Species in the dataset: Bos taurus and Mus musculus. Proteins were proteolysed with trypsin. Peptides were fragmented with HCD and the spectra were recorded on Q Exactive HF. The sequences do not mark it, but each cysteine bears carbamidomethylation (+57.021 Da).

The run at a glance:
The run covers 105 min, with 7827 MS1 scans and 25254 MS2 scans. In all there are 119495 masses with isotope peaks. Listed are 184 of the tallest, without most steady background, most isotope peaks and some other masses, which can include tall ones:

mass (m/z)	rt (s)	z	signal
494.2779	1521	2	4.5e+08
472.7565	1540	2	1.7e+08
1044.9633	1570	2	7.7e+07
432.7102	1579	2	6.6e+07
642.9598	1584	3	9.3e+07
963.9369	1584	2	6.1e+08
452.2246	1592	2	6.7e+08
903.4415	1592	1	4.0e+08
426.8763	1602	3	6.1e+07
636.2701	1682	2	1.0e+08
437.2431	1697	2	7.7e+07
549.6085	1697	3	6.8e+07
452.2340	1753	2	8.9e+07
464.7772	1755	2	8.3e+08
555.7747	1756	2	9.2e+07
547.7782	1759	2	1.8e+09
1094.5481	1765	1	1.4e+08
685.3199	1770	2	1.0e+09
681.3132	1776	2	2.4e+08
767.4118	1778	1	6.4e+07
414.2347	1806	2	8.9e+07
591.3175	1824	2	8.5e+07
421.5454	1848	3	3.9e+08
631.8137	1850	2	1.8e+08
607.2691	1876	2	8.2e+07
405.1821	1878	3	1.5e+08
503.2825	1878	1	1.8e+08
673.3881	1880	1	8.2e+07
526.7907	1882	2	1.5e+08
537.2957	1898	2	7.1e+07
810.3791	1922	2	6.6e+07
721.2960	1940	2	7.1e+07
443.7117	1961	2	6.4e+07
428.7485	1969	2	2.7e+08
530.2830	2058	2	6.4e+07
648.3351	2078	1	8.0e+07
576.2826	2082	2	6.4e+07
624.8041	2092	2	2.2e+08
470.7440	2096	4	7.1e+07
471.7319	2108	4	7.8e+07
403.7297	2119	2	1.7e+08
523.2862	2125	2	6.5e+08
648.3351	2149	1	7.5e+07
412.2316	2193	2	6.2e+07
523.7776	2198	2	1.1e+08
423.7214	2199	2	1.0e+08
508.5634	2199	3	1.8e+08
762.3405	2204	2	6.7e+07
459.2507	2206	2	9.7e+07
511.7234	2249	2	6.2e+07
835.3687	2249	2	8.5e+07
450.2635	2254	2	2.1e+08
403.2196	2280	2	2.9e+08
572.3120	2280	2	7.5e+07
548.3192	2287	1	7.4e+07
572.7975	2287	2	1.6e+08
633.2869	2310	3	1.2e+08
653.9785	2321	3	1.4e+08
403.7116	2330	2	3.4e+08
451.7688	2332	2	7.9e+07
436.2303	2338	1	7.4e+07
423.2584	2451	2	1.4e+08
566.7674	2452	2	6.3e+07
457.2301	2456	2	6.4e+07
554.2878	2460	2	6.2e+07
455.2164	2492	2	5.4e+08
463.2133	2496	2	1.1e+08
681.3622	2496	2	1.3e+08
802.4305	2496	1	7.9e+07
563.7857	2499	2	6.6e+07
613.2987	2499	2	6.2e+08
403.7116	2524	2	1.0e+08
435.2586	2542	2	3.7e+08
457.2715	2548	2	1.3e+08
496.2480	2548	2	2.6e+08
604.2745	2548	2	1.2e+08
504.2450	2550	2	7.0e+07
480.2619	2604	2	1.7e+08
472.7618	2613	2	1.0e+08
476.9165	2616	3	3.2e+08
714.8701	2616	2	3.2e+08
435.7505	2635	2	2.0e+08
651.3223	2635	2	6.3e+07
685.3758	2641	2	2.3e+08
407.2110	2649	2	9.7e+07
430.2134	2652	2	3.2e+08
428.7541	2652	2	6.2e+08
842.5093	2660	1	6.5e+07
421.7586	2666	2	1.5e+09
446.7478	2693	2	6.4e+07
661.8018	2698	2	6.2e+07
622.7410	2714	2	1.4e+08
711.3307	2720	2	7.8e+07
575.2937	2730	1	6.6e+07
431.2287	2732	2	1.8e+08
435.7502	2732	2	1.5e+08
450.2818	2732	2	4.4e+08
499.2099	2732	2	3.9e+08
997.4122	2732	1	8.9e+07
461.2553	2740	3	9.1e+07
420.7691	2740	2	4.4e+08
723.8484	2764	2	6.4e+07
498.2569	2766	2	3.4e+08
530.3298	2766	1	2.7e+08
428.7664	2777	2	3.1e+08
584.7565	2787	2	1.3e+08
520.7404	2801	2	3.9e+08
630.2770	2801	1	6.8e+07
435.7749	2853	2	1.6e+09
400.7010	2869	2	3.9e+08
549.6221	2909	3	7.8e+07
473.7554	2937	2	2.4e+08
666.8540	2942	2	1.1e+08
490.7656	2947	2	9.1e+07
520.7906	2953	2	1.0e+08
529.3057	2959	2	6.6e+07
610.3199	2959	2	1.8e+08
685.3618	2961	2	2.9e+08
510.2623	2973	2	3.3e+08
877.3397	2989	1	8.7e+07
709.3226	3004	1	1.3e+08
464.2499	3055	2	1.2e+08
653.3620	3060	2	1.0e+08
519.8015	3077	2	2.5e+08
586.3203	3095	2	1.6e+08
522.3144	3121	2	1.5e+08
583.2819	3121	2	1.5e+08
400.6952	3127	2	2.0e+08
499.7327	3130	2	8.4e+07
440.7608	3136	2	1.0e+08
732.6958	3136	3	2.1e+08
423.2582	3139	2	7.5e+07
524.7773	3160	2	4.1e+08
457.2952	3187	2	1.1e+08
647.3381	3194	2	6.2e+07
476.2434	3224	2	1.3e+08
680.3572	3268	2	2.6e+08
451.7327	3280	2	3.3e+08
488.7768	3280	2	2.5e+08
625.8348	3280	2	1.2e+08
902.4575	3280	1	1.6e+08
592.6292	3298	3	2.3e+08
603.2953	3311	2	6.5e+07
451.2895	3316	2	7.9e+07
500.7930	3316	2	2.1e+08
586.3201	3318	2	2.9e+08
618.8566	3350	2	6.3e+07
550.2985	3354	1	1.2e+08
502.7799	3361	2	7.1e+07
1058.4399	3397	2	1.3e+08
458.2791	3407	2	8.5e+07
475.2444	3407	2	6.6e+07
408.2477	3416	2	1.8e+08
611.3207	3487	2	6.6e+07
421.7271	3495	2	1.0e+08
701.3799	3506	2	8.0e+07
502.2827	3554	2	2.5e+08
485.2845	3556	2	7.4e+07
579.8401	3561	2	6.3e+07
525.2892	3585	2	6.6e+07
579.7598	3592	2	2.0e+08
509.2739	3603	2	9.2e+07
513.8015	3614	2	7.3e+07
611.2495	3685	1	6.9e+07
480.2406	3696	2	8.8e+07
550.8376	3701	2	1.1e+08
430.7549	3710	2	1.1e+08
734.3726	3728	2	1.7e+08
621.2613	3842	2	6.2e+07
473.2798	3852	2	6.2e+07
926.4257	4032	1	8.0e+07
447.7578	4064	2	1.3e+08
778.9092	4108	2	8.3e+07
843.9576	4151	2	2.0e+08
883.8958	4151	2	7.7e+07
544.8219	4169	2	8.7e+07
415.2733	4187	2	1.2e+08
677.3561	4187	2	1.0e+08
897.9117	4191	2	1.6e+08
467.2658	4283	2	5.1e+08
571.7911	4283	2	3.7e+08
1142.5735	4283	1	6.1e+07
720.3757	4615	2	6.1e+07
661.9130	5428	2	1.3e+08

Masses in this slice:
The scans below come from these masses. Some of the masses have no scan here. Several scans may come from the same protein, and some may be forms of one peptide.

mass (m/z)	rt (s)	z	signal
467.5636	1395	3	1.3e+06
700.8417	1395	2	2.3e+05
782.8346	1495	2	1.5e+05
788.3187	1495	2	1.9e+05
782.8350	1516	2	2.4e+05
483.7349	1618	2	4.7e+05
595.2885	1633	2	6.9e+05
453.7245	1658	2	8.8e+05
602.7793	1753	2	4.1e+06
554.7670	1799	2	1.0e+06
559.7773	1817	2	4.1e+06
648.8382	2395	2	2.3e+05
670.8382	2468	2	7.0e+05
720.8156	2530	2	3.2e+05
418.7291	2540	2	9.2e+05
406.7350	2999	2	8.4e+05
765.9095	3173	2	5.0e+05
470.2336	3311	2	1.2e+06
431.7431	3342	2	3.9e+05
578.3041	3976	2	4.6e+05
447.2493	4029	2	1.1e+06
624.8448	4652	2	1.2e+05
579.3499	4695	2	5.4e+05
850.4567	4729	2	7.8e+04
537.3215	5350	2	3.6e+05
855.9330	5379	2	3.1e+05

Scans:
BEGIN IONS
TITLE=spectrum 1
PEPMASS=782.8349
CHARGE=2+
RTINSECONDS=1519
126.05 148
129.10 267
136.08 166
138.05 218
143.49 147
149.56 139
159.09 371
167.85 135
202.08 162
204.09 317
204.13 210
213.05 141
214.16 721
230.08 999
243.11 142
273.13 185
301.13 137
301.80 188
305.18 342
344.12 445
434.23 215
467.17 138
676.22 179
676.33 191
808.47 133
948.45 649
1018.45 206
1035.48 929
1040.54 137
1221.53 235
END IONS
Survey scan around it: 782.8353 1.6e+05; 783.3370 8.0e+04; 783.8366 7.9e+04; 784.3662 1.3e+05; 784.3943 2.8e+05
Leading candidate: NDNWSGNTNQETGK
Match probability: 0.99
From: Oxygen-regulated protein 1 (Rp1, P56716)
Peaks accounted for: 129.10 [y1-H2O], 159.09 [imm. W], 202.08 [a2], 204.13 [y2], 213.05 [b2-NH3], 230.08 [b2], 243.11 [int NQ], 273.13 [int NW-CO], 301.13 [int NW], 305.18 [y3], 344.12 [b3], 434.23 [y4], 676.33 [y6], 948.45 [y9], 1018.45 [y10-NH3], 1035.48 [y10], 1221.53 [y11]

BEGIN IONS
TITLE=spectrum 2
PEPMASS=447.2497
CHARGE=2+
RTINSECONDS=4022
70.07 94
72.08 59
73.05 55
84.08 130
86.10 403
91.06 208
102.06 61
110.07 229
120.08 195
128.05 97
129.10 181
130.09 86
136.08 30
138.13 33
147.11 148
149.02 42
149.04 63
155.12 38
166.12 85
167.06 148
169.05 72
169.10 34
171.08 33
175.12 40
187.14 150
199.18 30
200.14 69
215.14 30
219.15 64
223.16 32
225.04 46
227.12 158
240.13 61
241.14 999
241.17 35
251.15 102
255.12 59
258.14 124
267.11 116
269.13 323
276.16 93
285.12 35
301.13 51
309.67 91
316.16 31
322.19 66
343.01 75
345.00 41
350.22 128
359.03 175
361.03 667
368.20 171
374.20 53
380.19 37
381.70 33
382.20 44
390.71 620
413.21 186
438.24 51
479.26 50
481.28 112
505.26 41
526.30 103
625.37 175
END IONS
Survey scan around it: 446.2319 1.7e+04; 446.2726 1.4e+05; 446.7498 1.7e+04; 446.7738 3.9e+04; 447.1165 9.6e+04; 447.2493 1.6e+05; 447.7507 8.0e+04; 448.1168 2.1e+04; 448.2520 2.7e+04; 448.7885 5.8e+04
Leading candidate: no confident match

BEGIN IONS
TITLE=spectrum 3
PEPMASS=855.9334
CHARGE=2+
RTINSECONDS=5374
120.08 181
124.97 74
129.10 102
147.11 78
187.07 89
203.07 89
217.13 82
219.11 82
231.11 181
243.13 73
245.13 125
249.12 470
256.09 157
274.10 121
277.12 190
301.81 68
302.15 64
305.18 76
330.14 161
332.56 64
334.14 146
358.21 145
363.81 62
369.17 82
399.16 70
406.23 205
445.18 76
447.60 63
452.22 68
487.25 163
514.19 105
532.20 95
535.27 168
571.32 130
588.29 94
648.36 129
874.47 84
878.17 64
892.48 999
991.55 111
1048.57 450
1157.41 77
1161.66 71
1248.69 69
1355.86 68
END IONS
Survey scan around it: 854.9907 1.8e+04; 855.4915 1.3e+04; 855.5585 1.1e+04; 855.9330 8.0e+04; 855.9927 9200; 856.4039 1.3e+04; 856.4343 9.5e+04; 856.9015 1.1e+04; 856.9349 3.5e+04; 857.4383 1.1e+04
Leading candidate: EFADSLGVPFLETSAK
Match probability: 0.99
From: Ras-related protein Rab-1B (Rab1b, Q9D1G1)
Peaks accounted for: 120.08 [imm. F], 129.10 [y1-H2O], 147.11 [y1], 187.07 [int AD], 203.07 [int DS], 217.13 [int PF-CO], 219.11 [int FA], 243.13 [int LE], 245.13 [int PF], 249.12 [a2], 256.09 [int ADS-H2O], 274.10 [int ADS], 277.12 [b2], 305.18 [y3], 330.14 [b3-H2O], 334.14 [int FAD], 358.21 [int PFL], 406.23 [y4], 487.25 [int PFLE], 532.20 [b5-H2O], 535.27 [y5], 648.36 [y6], 874.47 [y8-H2O], 892.48 [y8], 991.55 [y9], 1048.57 [y10], 1161.66 [y11], 1248.69 [y12]

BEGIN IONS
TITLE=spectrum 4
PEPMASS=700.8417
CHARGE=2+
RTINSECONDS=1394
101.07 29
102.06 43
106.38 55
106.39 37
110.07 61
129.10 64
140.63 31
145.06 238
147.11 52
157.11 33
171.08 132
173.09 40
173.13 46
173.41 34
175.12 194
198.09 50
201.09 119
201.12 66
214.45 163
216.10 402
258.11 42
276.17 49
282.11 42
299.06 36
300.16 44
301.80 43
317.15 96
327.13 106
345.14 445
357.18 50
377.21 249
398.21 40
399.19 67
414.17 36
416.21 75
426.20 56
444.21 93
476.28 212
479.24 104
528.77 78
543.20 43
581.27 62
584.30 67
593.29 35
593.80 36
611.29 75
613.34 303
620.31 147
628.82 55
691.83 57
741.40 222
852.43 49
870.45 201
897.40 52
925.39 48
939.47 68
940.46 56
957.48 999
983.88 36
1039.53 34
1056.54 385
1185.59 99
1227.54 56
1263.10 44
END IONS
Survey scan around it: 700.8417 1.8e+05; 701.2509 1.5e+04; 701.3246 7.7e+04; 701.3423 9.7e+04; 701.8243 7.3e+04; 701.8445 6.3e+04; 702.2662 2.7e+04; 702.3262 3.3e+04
Leading candidate: SGAEVSEQHVTTR
Match probability: 0.99
From: Oxygen-regulated protein 1 (Rp1, P56716)
Peaks accounted for: 101.07 [imm. Q], 102.06 [imm. E], 110.07 [imm. H], 145.06 [b2], 157.11 [y1-H2O], 173.09 [int AE-CO], 173.13 [int VT-CO], 175.12 [y1], 198.09 [b3-H2O], 201.09 [int AE], 201.12 [int VT], 216.10 [b3], 258.11 [int EQ], 276.17 [y2], 300.16 [int AEV], 317.15 [a4], 327.13 [b4-H2O], 345.14 [b4], 357.18 [int GAEV], 377.21 [y3], 416.21 [a5], 426.20 [b5-H2O], 444.21 [b5], 476.28 [y4], 479.24 [y8^2], 528.77 [y9^2], 584.30 [y10-H2O^2], 593.29 [y10^2], 593.80 [y10^2 M+1], 613.34 [y5], 620.31 [y11-NH3^2], 628.82 [y11^2], 691.83 [precursor-H2O^2], 741.40 [y6], 852.43 [y7-H2O], 870.45 [y7], 925.39 [b9], 939.47 [y8-H2O], 940.46 [y8-NH3], 957.48 [y8], 1039.53 [y9-NH3], 1056.54 [y9], 1185.59 [y10]

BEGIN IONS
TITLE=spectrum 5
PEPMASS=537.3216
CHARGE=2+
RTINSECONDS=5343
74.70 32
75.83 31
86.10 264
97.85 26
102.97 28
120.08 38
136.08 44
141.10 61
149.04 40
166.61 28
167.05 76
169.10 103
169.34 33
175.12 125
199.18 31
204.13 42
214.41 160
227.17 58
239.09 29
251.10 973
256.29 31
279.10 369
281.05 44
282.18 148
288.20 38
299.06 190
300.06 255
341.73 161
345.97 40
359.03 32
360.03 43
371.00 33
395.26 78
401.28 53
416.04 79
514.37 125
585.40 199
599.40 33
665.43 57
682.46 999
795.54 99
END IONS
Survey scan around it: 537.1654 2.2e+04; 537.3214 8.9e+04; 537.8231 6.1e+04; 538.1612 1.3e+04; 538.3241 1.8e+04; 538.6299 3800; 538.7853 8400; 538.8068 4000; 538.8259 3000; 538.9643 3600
Leading candidate: DYLPALLLR
Match probability: 0.99
From: Oxygen-regulated protein 1 (Rp1, P56716)
Peaks accounted for: 86.10 [imm. L/I], 136.08 [imm. Y], 141.10 [int PA-CO], 169.10 [int PA], 175.12 [y1], 199.18 [int LL-CO], 227.17 [int LL], 251.10 [a2], 279.10 [b2], 282.18 [int LPA], 288.20 [y2], 341.73 [y6^2], 395.26 [int LPAL], 401.28 [y3], 514.37 [y4], 585.40 [y5], 665.43 [y6-NH3], 682.46 [y6], 795.54 [y7]

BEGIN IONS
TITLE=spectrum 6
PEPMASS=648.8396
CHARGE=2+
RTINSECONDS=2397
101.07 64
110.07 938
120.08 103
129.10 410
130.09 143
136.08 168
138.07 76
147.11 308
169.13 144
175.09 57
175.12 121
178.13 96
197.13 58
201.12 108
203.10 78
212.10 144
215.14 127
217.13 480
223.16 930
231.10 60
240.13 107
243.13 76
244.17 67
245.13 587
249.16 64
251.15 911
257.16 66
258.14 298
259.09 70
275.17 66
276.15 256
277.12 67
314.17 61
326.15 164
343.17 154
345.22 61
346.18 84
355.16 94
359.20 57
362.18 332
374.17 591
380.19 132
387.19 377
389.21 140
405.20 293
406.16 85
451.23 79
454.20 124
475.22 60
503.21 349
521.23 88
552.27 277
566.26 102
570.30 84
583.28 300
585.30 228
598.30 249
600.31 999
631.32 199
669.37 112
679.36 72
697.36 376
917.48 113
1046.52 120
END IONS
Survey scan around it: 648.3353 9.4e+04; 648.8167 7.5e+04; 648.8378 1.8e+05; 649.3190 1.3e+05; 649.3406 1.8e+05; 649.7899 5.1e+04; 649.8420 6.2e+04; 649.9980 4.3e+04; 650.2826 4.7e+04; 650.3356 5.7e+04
Leading candidate: HLEAFVPNNQK
Match probability: 0.99
From: Oxygen-regulated protein 1 (Rp1, P56716)
Peaks accounted for: 101.07 [imm. Q], 110.07 [imm. H], 120.08 [imm. F], 129.10 [y1-H2O], 130.09 [y1-NH3], 147.11 [y1], 169.13 [int VP-CO], 197.13 [int VP], 212.10 [int PN], 215.14 [int LE-CO], 223.16 [a2], 243.13 [int LE], 251.15 [b2], 257.16 [y2-H2O], 258.14 [y2-NH3], 275.17 [y2], 326.15 [int PNN], 362.18 [b3-H2O], 380.19 [b3], 389.21 [y3], 451.23 [b4], 454.20 [int PNNQ], 570.30 [a5], 583.28 [y5-NH3], 598.30 [b5], 600.31 [y5], 669.37 [a6], 679.36 [b6-H2O], 697.36 [b6], 917.48 [y8], 1046.52 [y9]

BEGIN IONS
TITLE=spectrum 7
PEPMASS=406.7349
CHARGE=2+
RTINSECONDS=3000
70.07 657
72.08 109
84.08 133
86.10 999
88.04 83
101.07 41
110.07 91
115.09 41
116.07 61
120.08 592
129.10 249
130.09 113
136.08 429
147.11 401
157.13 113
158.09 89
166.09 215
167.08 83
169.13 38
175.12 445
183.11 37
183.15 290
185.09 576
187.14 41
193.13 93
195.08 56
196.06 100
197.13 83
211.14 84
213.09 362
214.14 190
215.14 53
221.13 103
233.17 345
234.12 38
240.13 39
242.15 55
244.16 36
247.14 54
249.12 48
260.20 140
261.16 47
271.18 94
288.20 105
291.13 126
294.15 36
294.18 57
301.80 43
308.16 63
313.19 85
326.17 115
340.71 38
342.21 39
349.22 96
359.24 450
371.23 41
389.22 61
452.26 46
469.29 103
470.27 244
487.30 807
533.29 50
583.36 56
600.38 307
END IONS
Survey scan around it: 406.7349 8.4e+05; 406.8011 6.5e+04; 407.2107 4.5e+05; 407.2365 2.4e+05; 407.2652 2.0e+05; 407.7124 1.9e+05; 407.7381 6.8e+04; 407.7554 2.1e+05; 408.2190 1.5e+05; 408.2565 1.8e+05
Leading candidate: DPLQALR
Match probability: 0.99
From: Nephrocystin-1 (Nphp1, Q9QY53)
Peaks accounted for: 70.07 [imm. P], 86.10 [imm. L/I], 88.04 [a1], 101.07 [imm. Q], 158.09 [y1-NH3], 175.12 [y1], 183.15 [int PL-CO], 185.09 [a2], 195.08 [b2-H2O], 211.14 [int PL], 213.09 [b2], 242.15 [int LQ], 271.18 [y2-NH3], 288.20 [y2], 308.16 [b3-H2O], 313.19 [int LQA], 326.17 [b3], 340.71 [y6-NH3^2], 342.21 [y3-NH3], 349.22 [y6^2], 359.24 [y3], 469.29 [y4-H2O], 470.27 [y4-NH3], 487.30 [y4], 583.36 [y5-NH3], 600.38 [y5]

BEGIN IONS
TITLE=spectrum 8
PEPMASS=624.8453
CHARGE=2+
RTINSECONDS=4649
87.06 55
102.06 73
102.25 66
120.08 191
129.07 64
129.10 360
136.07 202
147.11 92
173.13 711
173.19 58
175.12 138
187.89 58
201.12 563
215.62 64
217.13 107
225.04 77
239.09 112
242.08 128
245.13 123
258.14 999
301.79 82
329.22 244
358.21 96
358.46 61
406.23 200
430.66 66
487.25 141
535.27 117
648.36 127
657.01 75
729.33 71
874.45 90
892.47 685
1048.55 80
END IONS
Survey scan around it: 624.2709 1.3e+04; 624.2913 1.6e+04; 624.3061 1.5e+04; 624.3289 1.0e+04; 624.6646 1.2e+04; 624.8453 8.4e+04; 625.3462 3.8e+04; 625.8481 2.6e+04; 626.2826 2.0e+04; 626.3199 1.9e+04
Compared with scan 3, this peptide measures about 462.18 Da lighter. Recurring here: that scan's y1, y4, y5, y6, y8 and y10.
Leading candidate: SLGVPFLETSAK
Match probability: 0.99
From: Ras-related protein Rab-1B (Rab1b, Q9D1G1)
Peaks accounted for: 102.06 [imm. E], 120.08 [imm. F], 129.10 [y1-H2O], 147.11 [y1], 173.13 [a2], 201.12 [b2], 217.13 [int PF-CO], 245.13 [int PF], 258.14 [b3], 358.21 [int PFL], 406.23 [y4], 487.25 [int PFLE], 535.27 [y5], 648.36 [y6], 874.45 [y8-H2O], 892.47 [y8], 1048.55 [y10]

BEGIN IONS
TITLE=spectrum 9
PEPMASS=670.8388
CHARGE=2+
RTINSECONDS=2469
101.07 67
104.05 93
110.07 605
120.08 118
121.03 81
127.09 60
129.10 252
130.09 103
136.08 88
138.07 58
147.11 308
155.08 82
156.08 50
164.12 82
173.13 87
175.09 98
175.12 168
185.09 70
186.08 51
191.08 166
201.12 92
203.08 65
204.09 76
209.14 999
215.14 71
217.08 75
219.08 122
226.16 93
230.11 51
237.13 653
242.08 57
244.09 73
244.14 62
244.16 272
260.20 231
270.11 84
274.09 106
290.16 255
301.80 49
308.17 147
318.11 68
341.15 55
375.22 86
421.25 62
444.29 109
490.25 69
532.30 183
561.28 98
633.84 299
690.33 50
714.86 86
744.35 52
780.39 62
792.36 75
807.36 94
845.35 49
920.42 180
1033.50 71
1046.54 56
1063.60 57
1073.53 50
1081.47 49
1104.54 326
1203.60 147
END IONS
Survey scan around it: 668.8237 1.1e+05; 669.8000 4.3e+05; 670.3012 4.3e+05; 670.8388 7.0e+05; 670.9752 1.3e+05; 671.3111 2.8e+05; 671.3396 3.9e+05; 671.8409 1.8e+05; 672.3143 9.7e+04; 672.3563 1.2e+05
Leading candidate: HVAITEEADDLK
Match probability: 0.99
From: Oxygen-regulated protein 1 (Rp1, P56716)
Peaks accounted for: 110.07 [imm. H], 129.10 [y1-H2O], 130.09 [y1-NH3], 147.11 [y1], 209.14 [a2], 215.14 [int IT], 237.13 [b2], 260.20 [y2], 290.16 [b3-H2O], 308.17 [b3], 375.22 [y3], 421.25 [b4], 490.25 [y4], 561.28 [y5], 690.33 [y6], 780.39 [b7], 920.42 [y8], 1033.50 [y9], 1081.47 [b10], 1104.54 [y10], 1203.60 [y11]

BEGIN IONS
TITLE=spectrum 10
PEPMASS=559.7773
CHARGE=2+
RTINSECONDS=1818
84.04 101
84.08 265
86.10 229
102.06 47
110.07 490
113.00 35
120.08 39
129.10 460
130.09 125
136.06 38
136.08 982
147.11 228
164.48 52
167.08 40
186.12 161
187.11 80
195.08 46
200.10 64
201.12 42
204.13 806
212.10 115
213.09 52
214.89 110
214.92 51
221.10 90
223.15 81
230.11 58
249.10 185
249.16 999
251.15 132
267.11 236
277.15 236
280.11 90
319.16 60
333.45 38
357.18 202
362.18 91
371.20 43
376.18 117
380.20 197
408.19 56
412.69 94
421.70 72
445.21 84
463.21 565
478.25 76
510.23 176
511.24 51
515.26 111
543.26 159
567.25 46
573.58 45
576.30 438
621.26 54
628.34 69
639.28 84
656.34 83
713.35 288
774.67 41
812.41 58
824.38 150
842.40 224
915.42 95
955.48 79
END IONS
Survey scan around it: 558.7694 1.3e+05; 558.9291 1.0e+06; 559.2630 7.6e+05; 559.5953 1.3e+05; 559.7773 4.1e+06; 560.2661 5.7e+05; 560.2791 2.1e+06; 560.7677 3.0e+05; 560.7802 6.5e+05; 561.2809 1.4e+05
Leading candidate: YLEHLSGDGK
Match probability: 0.99
From: ATP-dependent 6-phosphofructokinase, platelet type (Pfkp, Q9WUA3)
Peaks accounted for: 84.04 [imm. E-H2O], 84.08 [imm. K-NH3], 86.10 [imm. L/I], 102.06 [imm. E], 110.07 [imm. H], 129.10 [y1-H2O], 130.09 [y1-NH3], 136.08 [imm. Y], 147.11 [y1], 186.12 [y2-H2O], 187.11 [y2-NH3], 201.12 [int LS], 204.13 [y2], 223.15 [int HL-CO], 249.10 [int EH-H2O], 249.16 [a2], 251.15 [int HL], 267.11 [int EH], 277.15 [b2], 319.16 [y3], 357.18 [y7^2], 376.18 [y4], 412.69 [y8-H2O^2], 421.70 [y8^2], 445.21 [y5-H2O], 463.21 [y5], 478.25 [y9^2], 515.26 [a4], 543.26 [b4], 576.30 [y6], 628.34 [a5], 656.34 [b5], 713.35 [y7], 824.38 [y8-H2O], 842.40 [y8], 915.42 [b8], 955.48 [y9]

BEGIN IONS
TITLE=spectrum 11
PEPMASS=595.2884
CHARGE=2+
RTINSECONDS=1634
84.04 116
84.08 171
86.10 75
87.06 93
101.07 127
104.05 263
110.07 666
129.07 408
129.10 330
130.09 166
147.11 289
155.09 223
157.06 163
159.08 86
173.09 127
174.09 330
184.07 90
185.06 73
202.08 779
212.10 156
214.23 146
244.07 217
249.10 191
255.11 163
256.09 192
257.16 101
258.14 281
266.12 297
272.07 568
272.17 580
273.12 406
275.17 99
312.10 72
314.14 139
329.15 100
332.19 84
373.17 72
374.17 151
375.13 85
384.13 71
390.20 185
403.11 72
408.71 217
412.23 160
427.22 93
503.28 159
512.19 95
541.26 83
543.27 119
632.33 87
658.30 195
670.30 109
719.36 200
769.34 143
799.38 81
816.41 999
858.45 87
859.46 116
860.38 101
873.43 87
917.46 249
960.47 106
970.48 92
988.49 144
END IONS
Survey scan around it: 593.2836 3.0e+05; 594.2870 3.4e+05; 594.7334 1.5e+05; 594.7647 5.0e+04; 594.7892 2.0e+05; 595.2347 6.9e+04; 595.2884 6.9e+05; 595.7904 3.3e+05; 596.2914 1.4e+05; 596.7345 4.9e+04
Leading candidate: NSATPSELNEK
Match probability: 0.99
From: Optineurin (Optn, Q8K3K8)
Peaks accounted for: 84.04 [imm. E-H2O], 84.08 [imm. K-NH3], 86.10 [imm. L/I], 87.06 [a1], 129.10 [y1-H2O], 130.09 [y1-NH3], 147.11 [y1], 159.08 [int SA], 173.09 [int AT], 174.09 [a2], 184.07 [b2-H2O], 185.06 [b2-NH3], 202.08 [b2], 255.11 [b3-H2O], 256.09 [b3-NH3], 258.14 [y2-H2O], 273.12 [b3], 314.14 [int PSE], 373.17 [y3-NH3], 374.17 [b4], 390.20 [y3], 408.71 [y7^2], 427.22 [int PSEL], 503.28 [y4], 541.26 [int PSELN], 632.33 [y5], 670.30 [int PSELNE], 719.36 [y6], 799.38 [y7-NH3], 816.41 [y7], 917.46 [y8], 970.48 [y9-H2O], 988.49 [y9]

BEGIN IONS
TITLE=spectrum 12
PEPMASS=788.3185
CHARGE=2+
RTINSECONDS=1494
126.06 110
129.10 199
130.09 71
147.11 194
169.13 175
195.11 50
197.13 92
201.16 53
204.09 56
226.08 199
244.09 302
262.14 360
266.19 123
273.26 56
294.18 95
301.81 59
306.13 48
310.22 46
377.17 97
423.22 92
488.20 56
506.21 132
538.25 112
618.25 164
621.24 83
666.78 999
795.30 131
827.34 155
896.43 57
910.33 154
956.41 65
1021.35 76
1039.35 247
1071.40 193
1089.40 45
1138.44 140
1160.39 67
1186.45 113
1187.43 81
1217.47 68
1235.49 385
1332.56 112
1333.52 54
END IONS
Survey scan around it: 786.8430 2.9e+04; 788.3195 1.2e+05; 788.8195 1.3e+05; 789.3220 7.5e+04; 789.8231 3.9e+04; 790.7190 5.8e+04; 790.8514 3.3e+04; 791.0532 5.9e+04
Leading candidate: ENPPVEDSSDEDDK
Match probability: 0.99
From: Dolichyl-diphosphooligosaccharide--protein glycosyltransferase subunit STT3B (Stt3b, Q3TDQ1)
Peaks accounted for: 129.10 [y1-H2O], 130.09 [y1-NH3], 147.11 [y1], 169.13 [int PV-CO], 197.13 [int PV], 226.08 [b2-H2O], 244.09 [b2], 262.14 [y2], 294.18 [int PPV], 377.17 [y3], 423.22 [int PPVE], 488.20 [y4-H2O], 506.21 [y4], 538.25 [int PPVED], 618.25 [y11^2], 621.24 [y5], 666.78 [y12^2], 795.30 [y7], 910.33 [y8], 1138.44 [y10], 1217.47 [y11-H2O], 1235.49 [y11]

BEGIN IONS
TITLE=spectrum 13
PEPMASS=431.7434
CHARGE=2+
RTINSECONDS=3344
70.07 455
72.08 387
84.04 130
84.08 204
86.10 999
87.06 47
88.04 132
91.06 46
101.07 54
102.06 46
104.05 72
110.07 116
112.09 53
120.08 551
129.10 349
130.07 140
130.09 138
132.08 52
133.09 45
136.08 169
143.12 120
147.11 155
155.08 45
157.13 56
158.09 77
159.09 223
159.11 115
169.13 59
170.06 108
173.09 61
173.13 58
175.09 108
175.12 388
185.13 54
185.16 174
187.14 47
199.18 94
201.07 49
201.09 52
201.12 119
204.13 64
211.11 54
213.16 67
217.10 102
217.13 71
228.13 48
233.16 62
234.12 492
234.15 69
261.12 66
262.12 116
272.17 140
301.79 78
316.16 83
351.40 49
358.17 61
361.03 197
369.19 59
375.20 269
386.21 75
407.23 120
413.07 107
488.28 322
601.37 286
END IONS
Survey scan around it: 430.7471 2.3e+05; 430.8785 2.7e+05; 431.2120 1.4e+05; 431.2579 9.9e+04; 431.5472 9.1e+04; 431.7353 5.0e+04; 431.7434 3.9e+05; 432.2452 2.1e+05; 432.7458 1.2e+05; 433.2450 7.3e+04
Leading candidate: NFIIAER
Match probability: 0.60
Alternative assignments: NFLLAER - 0.30
From: Bardet-Biedl syndrome 2 protein homolog (BBS2, A0AAA9SFN9, Bos taurus)
Peaks accounted for (best match): 84.04 [imm. E-H2O], 86.10 [imm. L/I], 87.06 [a1], 102.06 [imm. E], 112.09 [imm. R-NH3], 120.08 [imm. F], 158.09 [y1-NH3], 175.12 [y1], 234.12 [a2], 262.12 [b2], 358.17 [b3-NH3], 375.20 [b3], 488.28 [b4], 601.37 [y5]

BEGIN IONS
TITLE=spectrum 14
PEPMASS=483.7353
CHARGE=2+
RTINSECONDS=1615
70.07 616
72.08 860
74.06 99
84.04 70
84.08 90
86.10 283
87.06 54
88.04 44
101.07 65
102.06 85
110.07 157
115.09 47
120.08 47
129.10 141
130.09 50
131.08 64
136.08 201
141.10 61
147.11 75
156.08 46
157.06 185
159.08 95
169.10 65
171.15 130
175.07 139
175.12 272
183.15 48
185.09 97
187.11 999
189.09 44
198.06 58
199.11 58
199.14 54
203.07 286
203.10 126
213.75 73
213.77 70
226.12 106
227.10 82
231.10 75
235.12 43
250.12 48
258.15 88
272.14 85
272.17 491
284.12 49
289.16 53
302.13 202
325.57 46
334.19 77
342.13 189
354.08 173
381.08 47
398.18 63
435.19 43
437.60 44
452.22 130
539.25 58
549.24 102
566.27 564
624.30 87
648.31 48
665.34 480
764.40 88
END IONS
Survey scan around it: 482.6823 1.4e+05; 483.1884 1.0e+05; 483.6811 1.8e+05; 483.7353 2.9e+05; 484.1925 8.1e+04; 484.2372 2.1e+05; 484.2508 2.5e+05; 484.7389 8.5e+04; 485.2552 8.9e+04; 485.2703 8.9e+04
Leading candidate: SDVVNYNR
Match probability: 0.99
From: Oxygen-regulated protein 1 (Rp1, P56716)
Peaks accounted for: 72.08 [imm. V], 87.06 [imm. N], 88.04 [imm. D], 136.08 [imm. Y], 175.07 [a2], 175.12 [y1], 203.07 [b2], 272.14 [y2-NH3], 284.12 [b3-H2O], 289.16 [y2], 302.13 [b3], 435.19 [y3-NH3], 452.22 [y3], 549.24 [y4-NH3], 566.27 [y4], 648.31 [y5-NH3], 665.34 [y5], 764.40 [y6]

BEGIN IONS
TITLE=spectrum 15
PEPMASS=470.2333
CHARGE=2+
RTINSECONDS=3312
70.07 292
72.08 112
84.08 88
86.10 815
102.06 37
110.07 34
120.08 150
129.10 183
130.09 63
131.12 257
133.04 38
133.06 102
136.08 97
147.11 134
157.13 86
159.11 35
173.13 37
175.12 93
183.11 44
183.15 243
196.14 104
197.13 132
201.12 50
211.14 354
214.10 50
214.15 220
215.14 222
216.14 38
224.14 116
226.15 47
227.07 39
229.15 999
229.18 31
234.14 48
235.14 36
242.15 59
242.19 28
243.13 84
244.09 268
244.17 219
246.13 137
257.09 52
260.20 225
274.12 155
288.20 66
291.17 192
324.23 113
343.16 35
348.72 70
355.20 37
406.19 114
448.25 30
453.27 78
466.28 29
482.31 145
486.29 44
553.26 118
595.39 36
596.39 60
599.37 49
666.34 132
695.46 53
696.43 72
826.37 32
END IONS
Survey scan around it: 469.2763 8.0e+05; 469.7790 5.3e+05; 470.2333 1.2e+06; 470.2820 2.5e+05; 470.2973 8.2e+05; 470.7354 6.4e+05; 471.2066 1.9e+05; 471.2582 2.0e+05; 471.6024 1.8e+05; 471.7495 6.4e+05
Leading candidate: LCLFDGSK
Match probability: 0.99
From: Nephrocystin-1 (Nphp1, Q9QY53)
Peaks accounted for: 84.08 [imm. K-NH3], 86.10 [imm. L/I], 120.08 [imm. F], 129.10 [y1-H2O], 130.09 [y1-NH3], 133.04 [imm. C(cam)], 147.11 [y1], 234.14 [y2], 246.13 [a2], 274.12 [b2], 291.17 [y3], 406.19 [y4], 553.26 [y5], 666.34 [y6], 826.37 [y7]
Probably co-isolated: LEPLLEPK/2 at m/z 469.78, with 243.13 [b2], 244.17 [y2], 453.27 [b4], 486.29 [y4], 599.37 [y5], 696.43 [y6]

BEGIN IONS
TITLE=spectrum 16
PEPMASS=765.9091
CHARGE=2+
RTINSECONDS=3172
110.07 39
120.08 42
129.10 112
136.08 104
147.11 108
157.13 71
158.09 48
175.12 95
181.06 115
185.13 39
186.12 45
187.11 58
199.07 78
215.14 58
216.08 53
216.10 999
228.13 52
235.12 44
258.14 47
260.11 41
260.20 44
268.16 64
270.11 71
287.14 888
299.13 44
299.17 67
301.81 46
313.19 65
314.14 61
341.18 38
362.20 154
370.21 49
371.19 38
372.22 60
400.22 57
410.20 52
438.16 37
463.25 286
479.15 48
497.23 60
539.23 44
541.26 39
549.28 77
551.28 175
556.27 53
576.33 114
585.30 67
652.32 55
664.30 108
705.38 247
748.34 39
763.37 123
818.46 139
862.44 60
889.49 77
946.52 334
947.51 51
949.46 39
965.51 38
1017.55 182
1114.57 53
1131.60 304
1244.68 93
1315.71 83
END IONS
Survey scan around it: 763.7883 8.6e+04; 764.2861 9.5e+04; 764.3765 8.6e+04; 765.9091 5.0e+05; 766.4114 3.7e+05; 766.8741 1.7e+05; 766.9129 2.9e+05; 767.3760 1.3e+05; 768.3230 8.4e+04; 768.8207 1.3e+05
Leading candidate: SQAINAGAIEITSQK
Match probability: 0.99
From: Oxygen-regulated protein 1 (Rp1, P56716)
Peaks accounted for: 129.10 [y1-H2O], 147.11 [y1], 157.13 [int AI-CO], 185.13 [int AI], 199.07 [b2-NH3], 215.14 [int IT], 216.10 [b2], 228.13 [int IN], 258.14 [y2-NH3], 270.11 [b3-NH3], 287.14 [b3], 299.17 [int AIN], 313.19 [int QAI], 362.20 [y3], 370.21 [int AINA], 372.22 [a4], 400.22 [b4], 463.25 [y4], 497.23 [b5-NH3], 576.33 [y5], 585.30 [b6], 705.38 [y6], 818.46 [y7], 889.49 [y8], 946.52 [y9], 1017.55 [y10], 1114.57 [y11-NH3], 1131.60 [y11], 1244.68 [y12], 1315.71 [y13]

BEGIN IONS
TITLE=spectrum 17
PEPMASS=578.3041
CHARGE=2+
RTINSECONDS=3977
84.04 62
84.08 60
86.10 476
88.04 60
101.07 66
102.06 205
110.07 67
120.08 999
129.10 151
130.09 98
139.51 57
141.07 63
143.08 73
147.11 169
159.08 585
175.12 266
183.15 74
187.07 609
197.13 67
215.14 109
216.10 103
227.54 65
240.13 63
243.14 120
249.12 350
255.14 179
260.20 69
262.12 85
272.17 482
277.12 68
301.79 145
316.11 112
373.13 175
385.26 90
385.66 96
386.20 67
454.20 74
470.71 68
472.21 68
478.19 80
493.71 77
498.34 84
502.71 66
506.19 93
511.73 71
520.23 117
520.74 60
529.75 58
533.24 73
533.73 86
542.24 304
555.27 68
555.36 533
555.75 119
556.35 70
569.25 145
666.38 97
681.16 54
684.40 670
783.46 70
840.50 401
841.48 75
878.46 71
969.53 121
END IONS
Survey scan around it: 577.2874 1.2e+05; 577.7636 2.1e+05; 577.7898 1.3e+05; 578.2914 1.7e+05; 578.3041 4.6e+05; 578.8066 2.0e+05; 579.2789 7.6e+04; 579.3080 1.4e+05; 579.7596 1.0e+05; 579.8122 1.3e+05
Leading candidate: DAEGVEGLIPR
Match probability: 0.99
From: Nephrocystin-1 (Nphp1, Q9QY53)
Peaks accounted for: 84.04 [imm. E-H2O], 86.10 [imm. L/I], 88.04 [a1], 102.06 [imm. E], 159.08 [a2], 175.12 [y1], 187.07 [b2], 255.14 [y2-NH3], 272.17 [y2], 316.11 [b3], 373.13 [b4], 385.26 [y3], 454.20 [b5-H2O], 472.21 [b5], 498.34 [y4], 555.36 [y5], 666.38 [y6-H2O], 684.40 [y6], 783.46 [y7], 840.50 [y8], 969.53 [y9]

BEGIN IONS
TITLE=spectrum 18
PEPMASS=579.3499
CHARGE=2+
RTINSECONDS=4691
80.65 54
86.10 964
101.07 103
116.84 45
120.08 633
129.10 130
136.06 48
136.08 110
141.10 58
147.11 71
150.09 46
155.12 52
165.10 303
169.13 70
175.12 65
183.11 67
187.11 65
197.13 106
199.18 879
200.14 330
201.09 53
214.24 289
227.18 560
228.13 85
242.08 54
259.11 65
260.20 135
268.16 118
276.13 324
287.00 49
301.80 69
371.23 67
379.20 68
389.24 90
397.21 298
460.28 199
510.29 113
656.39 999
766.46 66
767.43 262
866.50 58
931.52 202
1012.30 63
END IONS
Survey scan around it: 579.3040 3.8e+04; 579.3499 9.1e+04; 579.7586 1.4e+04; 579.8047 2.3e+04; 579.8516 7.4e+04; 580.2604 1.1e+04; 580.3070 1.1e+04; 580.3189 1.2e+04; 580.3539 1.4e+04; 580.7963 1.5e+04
Leading candidate: LLFQPVAELK
Match probability: 0.99
From: ATP-dependent 6-phosphofructokinase, platelet type (Pfkp, Q9WUA3)
Peaks accounted for: 86.10 [imm. L/I], 101.07 [imm. Q], 120.08 [imm. F], 129.10 [y1-H2O], 147.11 [y1], 169.13 [int PV-CO], 197.13 [int PV], 199.18 [a2], 201.09 [int AE], 227.18 [b2], 260.20 [y2], 268.16 [int PVA], 276.13 [int FQ], 371.23 [y3-H2O], 389.24 [y3], 397.21 [int PVAE], 460.28 [y4], 510.29 [int PVAEL], 656.39 [y6], 767.43 [y7-NH3], 931.52 [y8]

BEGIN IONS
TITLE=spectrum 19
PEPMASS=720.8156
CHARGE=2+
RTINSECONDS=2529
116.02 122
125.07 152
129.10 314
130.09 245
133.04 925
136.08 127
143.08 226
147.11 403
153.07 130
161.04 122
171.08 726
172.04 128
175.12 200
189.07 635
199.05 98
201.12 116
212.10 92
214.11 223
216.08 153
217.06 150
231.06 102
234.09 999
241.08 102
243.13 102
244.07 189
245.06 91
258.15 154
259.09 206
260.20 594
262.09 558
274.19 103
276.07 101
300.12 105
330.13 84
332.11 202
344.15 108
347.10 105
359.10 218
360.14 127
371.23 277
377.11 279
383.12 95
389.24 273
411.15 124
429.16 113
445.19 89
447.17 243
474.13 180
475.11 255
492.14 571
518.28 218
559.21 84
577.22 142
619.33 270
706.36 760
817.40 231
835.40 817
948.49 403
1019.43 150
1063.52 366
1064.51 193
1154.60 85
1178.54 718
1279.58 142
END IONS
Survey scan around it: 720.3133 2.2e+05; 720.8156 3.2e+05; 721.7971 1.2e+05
Leading candidate: CTDDLESTEELK selected as M+1
Match probability: 0.99
From: Oxygen-regulated protein 1 (Rp1, P56716)
Peaks accounted for: 129.10 [y1-H2O], 130.09 [y1-NH3], 133.04 [a1], 147.11 [y1], 231.06 [int DD], 234.09 [a2], 241.08 [int EE-H2O], 243.13 [int LE], 244.07 [b2-H2O], 259.09 [int EE], 260.20 [y2], 262.09 [b2], 332.11 [int TDD], 344.15 [int DDL], 359.10 [b3-H2O], 360.14 [int TEE], 371.23 [y3-H2O], 377.11 [b3], 389.24 [y3], 445.19 [int TDDL], 447.17 [int ESTE], 474.13 [b4-H2O], 492.14 [b4], 518.28 [y4], 619.33 [y5], 706.36 [y6], 817.40 [y7-H2O], 835.40 [y7], 948.49 [y8], 1063.52 [y9], 1178.54 [y10], 1279.58 [y11]

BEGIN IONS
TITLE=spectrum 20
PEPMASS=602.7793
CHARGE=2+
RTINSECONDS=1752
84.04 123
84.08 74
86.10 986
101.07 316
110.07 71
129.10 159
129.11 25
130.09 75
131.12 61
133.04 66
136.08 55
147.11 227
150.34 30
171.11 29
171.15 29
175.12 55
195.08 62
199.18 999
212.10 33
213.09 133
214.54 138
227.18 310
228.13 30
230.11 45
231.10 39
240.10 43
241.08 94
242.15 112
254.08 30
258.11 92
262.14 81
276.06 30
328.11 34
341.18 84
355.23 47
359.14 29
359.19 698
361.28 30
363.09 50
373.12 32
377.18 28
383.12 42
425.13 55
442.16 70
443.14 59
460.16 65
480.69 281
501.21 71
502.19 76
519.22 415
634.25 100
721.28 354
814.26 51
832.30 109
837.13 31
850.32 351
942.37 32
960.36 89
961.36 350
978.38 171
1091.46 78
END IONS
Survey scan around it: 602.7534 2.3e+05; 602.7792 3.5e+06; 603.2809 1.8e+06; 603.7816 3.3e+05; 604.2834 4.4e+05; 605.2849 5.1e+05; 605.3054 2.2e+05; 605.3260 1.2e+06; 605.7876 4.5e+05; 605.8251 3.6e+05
Leading candidate: LLQESDCPDK
Match probability: 0.99
From: Oxygen-regulated protein 1 (Rp1, P56716)
Peaks accounted for: 84.04 [imm. E-H2O], 84.08 [imm. K-NH3], 86.10 [imm. L/I], 101.07 [imm. Q], 129.10 [y1-H2O], 130.09 [y1-NH3], 133.04 [imm. C(cam)], 147.11 [y1], 199.18 [a2], 213.09 [int PD], 227.18 [b2], 230.11 [int QE-CO], 240.10 [int QE-H2O], 242.15 [int LQ], 258.11 [int QE], 262.14 [y2], 276.06 [int DC], 341.18 [y3-H2O], 355.23 [b3], 359.19 [y3], 373.12 [int DCP], 460.16 [int QESD], 480.69 [y8-H2O^2], 501.21 [y4-H2O], 502.19 [y4-NH3], 519.22 [y4], 634.25 [y5], 721.28 [y6], 850.32 [y7], 960.36 [y8-H2O], 961.36 [y8-NH3], 978.38 [y8], 1091.46 [y9]

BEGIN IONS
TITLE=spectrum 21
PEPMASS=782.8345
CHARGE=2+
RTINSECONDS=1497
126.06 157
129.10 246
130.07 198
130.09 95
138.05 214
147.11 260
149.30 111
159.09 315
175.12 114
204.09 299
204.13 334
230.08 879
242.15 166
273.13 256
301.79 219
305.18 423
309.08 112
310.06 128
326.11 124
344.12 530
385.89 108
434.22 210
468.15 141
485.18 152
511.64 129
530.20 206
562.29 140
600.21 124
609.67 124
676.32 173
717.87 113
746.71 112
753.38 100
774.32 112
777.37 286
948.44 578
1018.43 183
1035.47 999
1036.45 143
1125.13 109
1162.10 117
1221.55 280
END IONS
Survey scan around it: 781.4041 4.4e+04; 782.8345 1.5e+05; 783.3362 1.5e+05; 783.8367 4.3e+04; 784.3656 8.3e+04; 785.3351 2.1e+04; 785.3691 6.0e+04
The same precursor as scan 1 and at about the same time. Shared peaks include scan 1's b3, y2, y3, y4, y6, y9, y10 and y11.
Leading candidate: NDNWSGNTNQETGK
Match probability: 0.99
From: Oxygen-regulated protein 1 (Rp1, P56716)
Peaks accounted for: 129.10 [y1-H2O], 130.09 [y1-NH3], 147.11 [y1], 159.09 [imm. W], 204.13 [y2], 230.08 [b2], 305.18 [y3], 326.11 [b3-H2O], 344.12 [b3], 434.22 [y4], 530.20 [b4], 562.29 [y5], 600.21 [b5-NH3], 676.32 [y6], 774.32 [precursor-NH3^2], 777.37 [y7], 948.44 [y9], 1035.47 [y10], 1221.55 [y11]

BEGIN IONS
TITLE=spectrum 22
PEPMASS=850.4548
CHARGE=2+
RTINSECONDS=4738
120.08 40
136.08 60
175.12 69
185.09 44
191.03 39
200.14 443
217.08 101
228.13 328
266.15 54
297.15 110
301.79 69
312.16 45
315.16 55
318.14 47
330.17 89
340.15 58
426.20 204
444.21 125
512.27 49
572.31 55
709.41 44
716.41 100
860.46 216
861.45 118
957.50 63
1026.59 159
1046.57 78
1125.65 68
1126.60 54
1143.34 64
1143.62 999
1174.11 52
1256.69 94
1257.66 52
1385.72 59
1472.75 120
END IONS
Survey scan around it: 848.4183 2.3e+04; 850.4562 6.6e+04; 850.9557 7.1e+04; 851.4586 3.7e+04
Leading candidate: NISELPSVGSPVLTMR
Match probability: 0.99
From: Oxygen-regulated protein 1 (Rp1, P56716)
Peaks accounted for: 175.12 [y1], 185.09 [int PS], 200.14 [a2], 217.08 [int SE], 228.13 [b2], 297.15 [b3-H2O], 315.16 [b3], 330.17 [int ISE], 426.20 [b4-H2O], 444.21 [b4], 572.31 [y11^2], 716.41 [y6], 860.46 [y8], 1046.57 [y10], 1126.60 [y11-NH3], 1143.62 [y11], 1256.69 [y12], 1385.72 [y13], 1472.75 [y14]

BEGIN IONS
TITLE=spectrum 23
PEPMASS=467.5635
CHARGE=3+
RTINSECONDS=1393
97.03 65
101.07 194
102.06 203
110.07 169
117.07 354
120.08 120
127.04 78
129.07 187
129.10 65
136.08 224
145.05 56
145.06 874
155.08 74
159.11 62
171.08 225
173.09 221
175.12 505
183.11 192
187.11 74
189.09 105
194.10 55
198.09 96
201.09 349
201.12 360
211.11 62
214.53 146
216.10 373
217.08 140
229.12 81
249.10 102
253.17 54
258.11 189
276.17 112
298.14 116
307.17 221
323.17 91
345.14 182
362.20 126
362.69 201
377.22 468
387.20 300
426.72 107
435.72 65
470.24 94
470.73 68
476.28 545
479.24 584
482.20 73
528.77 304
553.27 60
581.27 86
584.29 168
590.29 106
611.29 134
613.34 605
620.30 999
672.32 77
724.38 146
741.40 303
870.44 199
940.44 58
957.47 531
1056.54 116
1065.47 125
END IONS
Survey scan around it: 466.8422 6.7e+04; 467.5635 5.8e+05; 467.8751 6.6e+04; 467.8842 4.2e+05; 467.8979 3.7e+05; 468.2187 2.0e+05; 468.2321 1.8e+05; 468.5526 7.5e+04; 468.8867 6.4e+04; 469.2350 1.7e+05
The same neutral mass as scan 4, at another charge and at about the same time. The peaks in common include scan 4's y4, y5, y6, y7, y8, y8^2, y9 and y9^2.
Leading candidate: SGAEVSEQHVTTR
Match probability: 0.99
From: Oxygen-regulated protein 1 (Rp1, P56716)
Peaks accounted for: 101.07 [imm. Q], 102.06 [imm. E], 110.07 [imm. H], 117.07 [a2], 129.07 [int GA], 145.06 [b2], 159.11 [int VS-CO], 173.09 [int AE-CO], 175.12 [y1], 183.11 [int VT-H2O], 187.11 [int VS], 189.09 [int SE-CO], 198.09 [b3-H2O], 201.09 [int AE], 201.12 [int VT], 211.11 [int EV-H2O], 216.10 [b3], 217.08 [int SE], 229.12 [int EV], 258.11 [int EQ], 276.17 [y2], 307.17 [y5^2], 345.14 [b4], 362.20 [y6-H2O^2], 362.69 [y6-NH3^2], 377.22 [y3], 426.72 [y7-H2O^2], 435.72 [y7^2], 470.24 [y8-H2O^2], 470.73 [y8-NH3^2], 476.28 [y4], 479.24 [y8^2], 482.20 [int SEQH], 528.77 [y9^2], 584.29 [y10-H2O^2], 613.34 [y5], 620.30 [y11-NH3^2], 724.38 [y6-NH3], 741.40 [y6], 870.44 [y7], 940.44 [y8-NH3], 957.47 [y8], 1056.54 [y9]

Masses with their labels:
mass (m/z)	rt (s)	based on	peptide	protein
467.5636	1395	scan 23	SGAEVSEQHVTTR	Rp1
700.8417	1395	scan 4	SGAEVSEQHVTTR	Rp1
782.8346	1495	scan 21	NDNWSGNTNQETGK	Rp1
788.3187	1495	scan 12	ENPPVEDSSDEDDK	Stt3b
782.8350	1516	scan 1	NDNWSGNTNQETGK	Rp1
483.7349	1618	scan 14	SDVVNYNR	Rp1
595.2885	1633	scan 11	NSATPSELNEK	Optn
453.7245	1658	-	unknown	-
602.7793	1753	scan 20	LLQESDCPDK	Rp1
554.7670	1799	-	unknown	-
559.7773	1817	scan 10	YLEHLSGDGK	Pfkp
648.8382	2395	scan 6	HLEAFVPNNQK	Rp1
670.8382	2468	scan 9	HVAITEEADDLK	Rp1
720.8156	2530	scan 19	CTDDLESTEELK selected as M+1	Rp1
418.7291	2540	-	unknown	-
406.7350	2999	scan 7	DPLQALR	Nphp1
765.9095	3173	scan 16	SQAINAGAIEITSQK	Rp1
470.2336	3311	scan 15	LCLFDGSK	Nphp1
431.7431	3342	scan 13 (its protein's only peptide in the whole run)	NFIIAER (I or L uncertain)	BBS2 (rests on one peptide)
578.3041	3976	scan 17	DAEGVEGLIPR	Nphp1
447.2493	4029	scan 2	unknown	-
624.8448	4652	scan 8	SLGVPFLETSAK	Rab1b
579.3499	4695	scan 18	LLFQPVAELK	Pfkp
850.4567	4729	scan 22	NISELPSVGSPVLTMR	Rp1
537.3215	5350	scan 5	DYLPALLLR	Rp1
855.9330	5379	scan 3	EFADSLGVPFLETSAK	Rab1b

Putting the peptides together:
- Scans 1, 4, 5, 6, 9, 14, 16, 19, 20, 21, 22 and 23: 10 peptides of Oxygen-regulated protein 1 (Rp1, P56716). These scans cover residues 531-545, 613-628, 698-707, 862-874, 925-932, 961-974, 1066-1085, 1154-1165 and 1323-1334 of its 2095 residues.
- Scans 3 and 8: 2 peptides of Ras-related protein Rab-1B (Rab1b, Q9D1G1). These scans cover residues 138-153 of its 201 residues.
- Scans 7, 15 and 17: 3 peptides of Nephrocystin-1 (Nphp1, Q9QY53). These scans cover residues 8-14, 197-207 and 364-371 of its 687 residues.
- Scans 10 and 18: 2 peptides of ATP-dependent 6-phosphofructokinase, platelet type (Pfkp, Q9WUA3). These scans cover residues 15-24 and 726-735 of its 784 residues.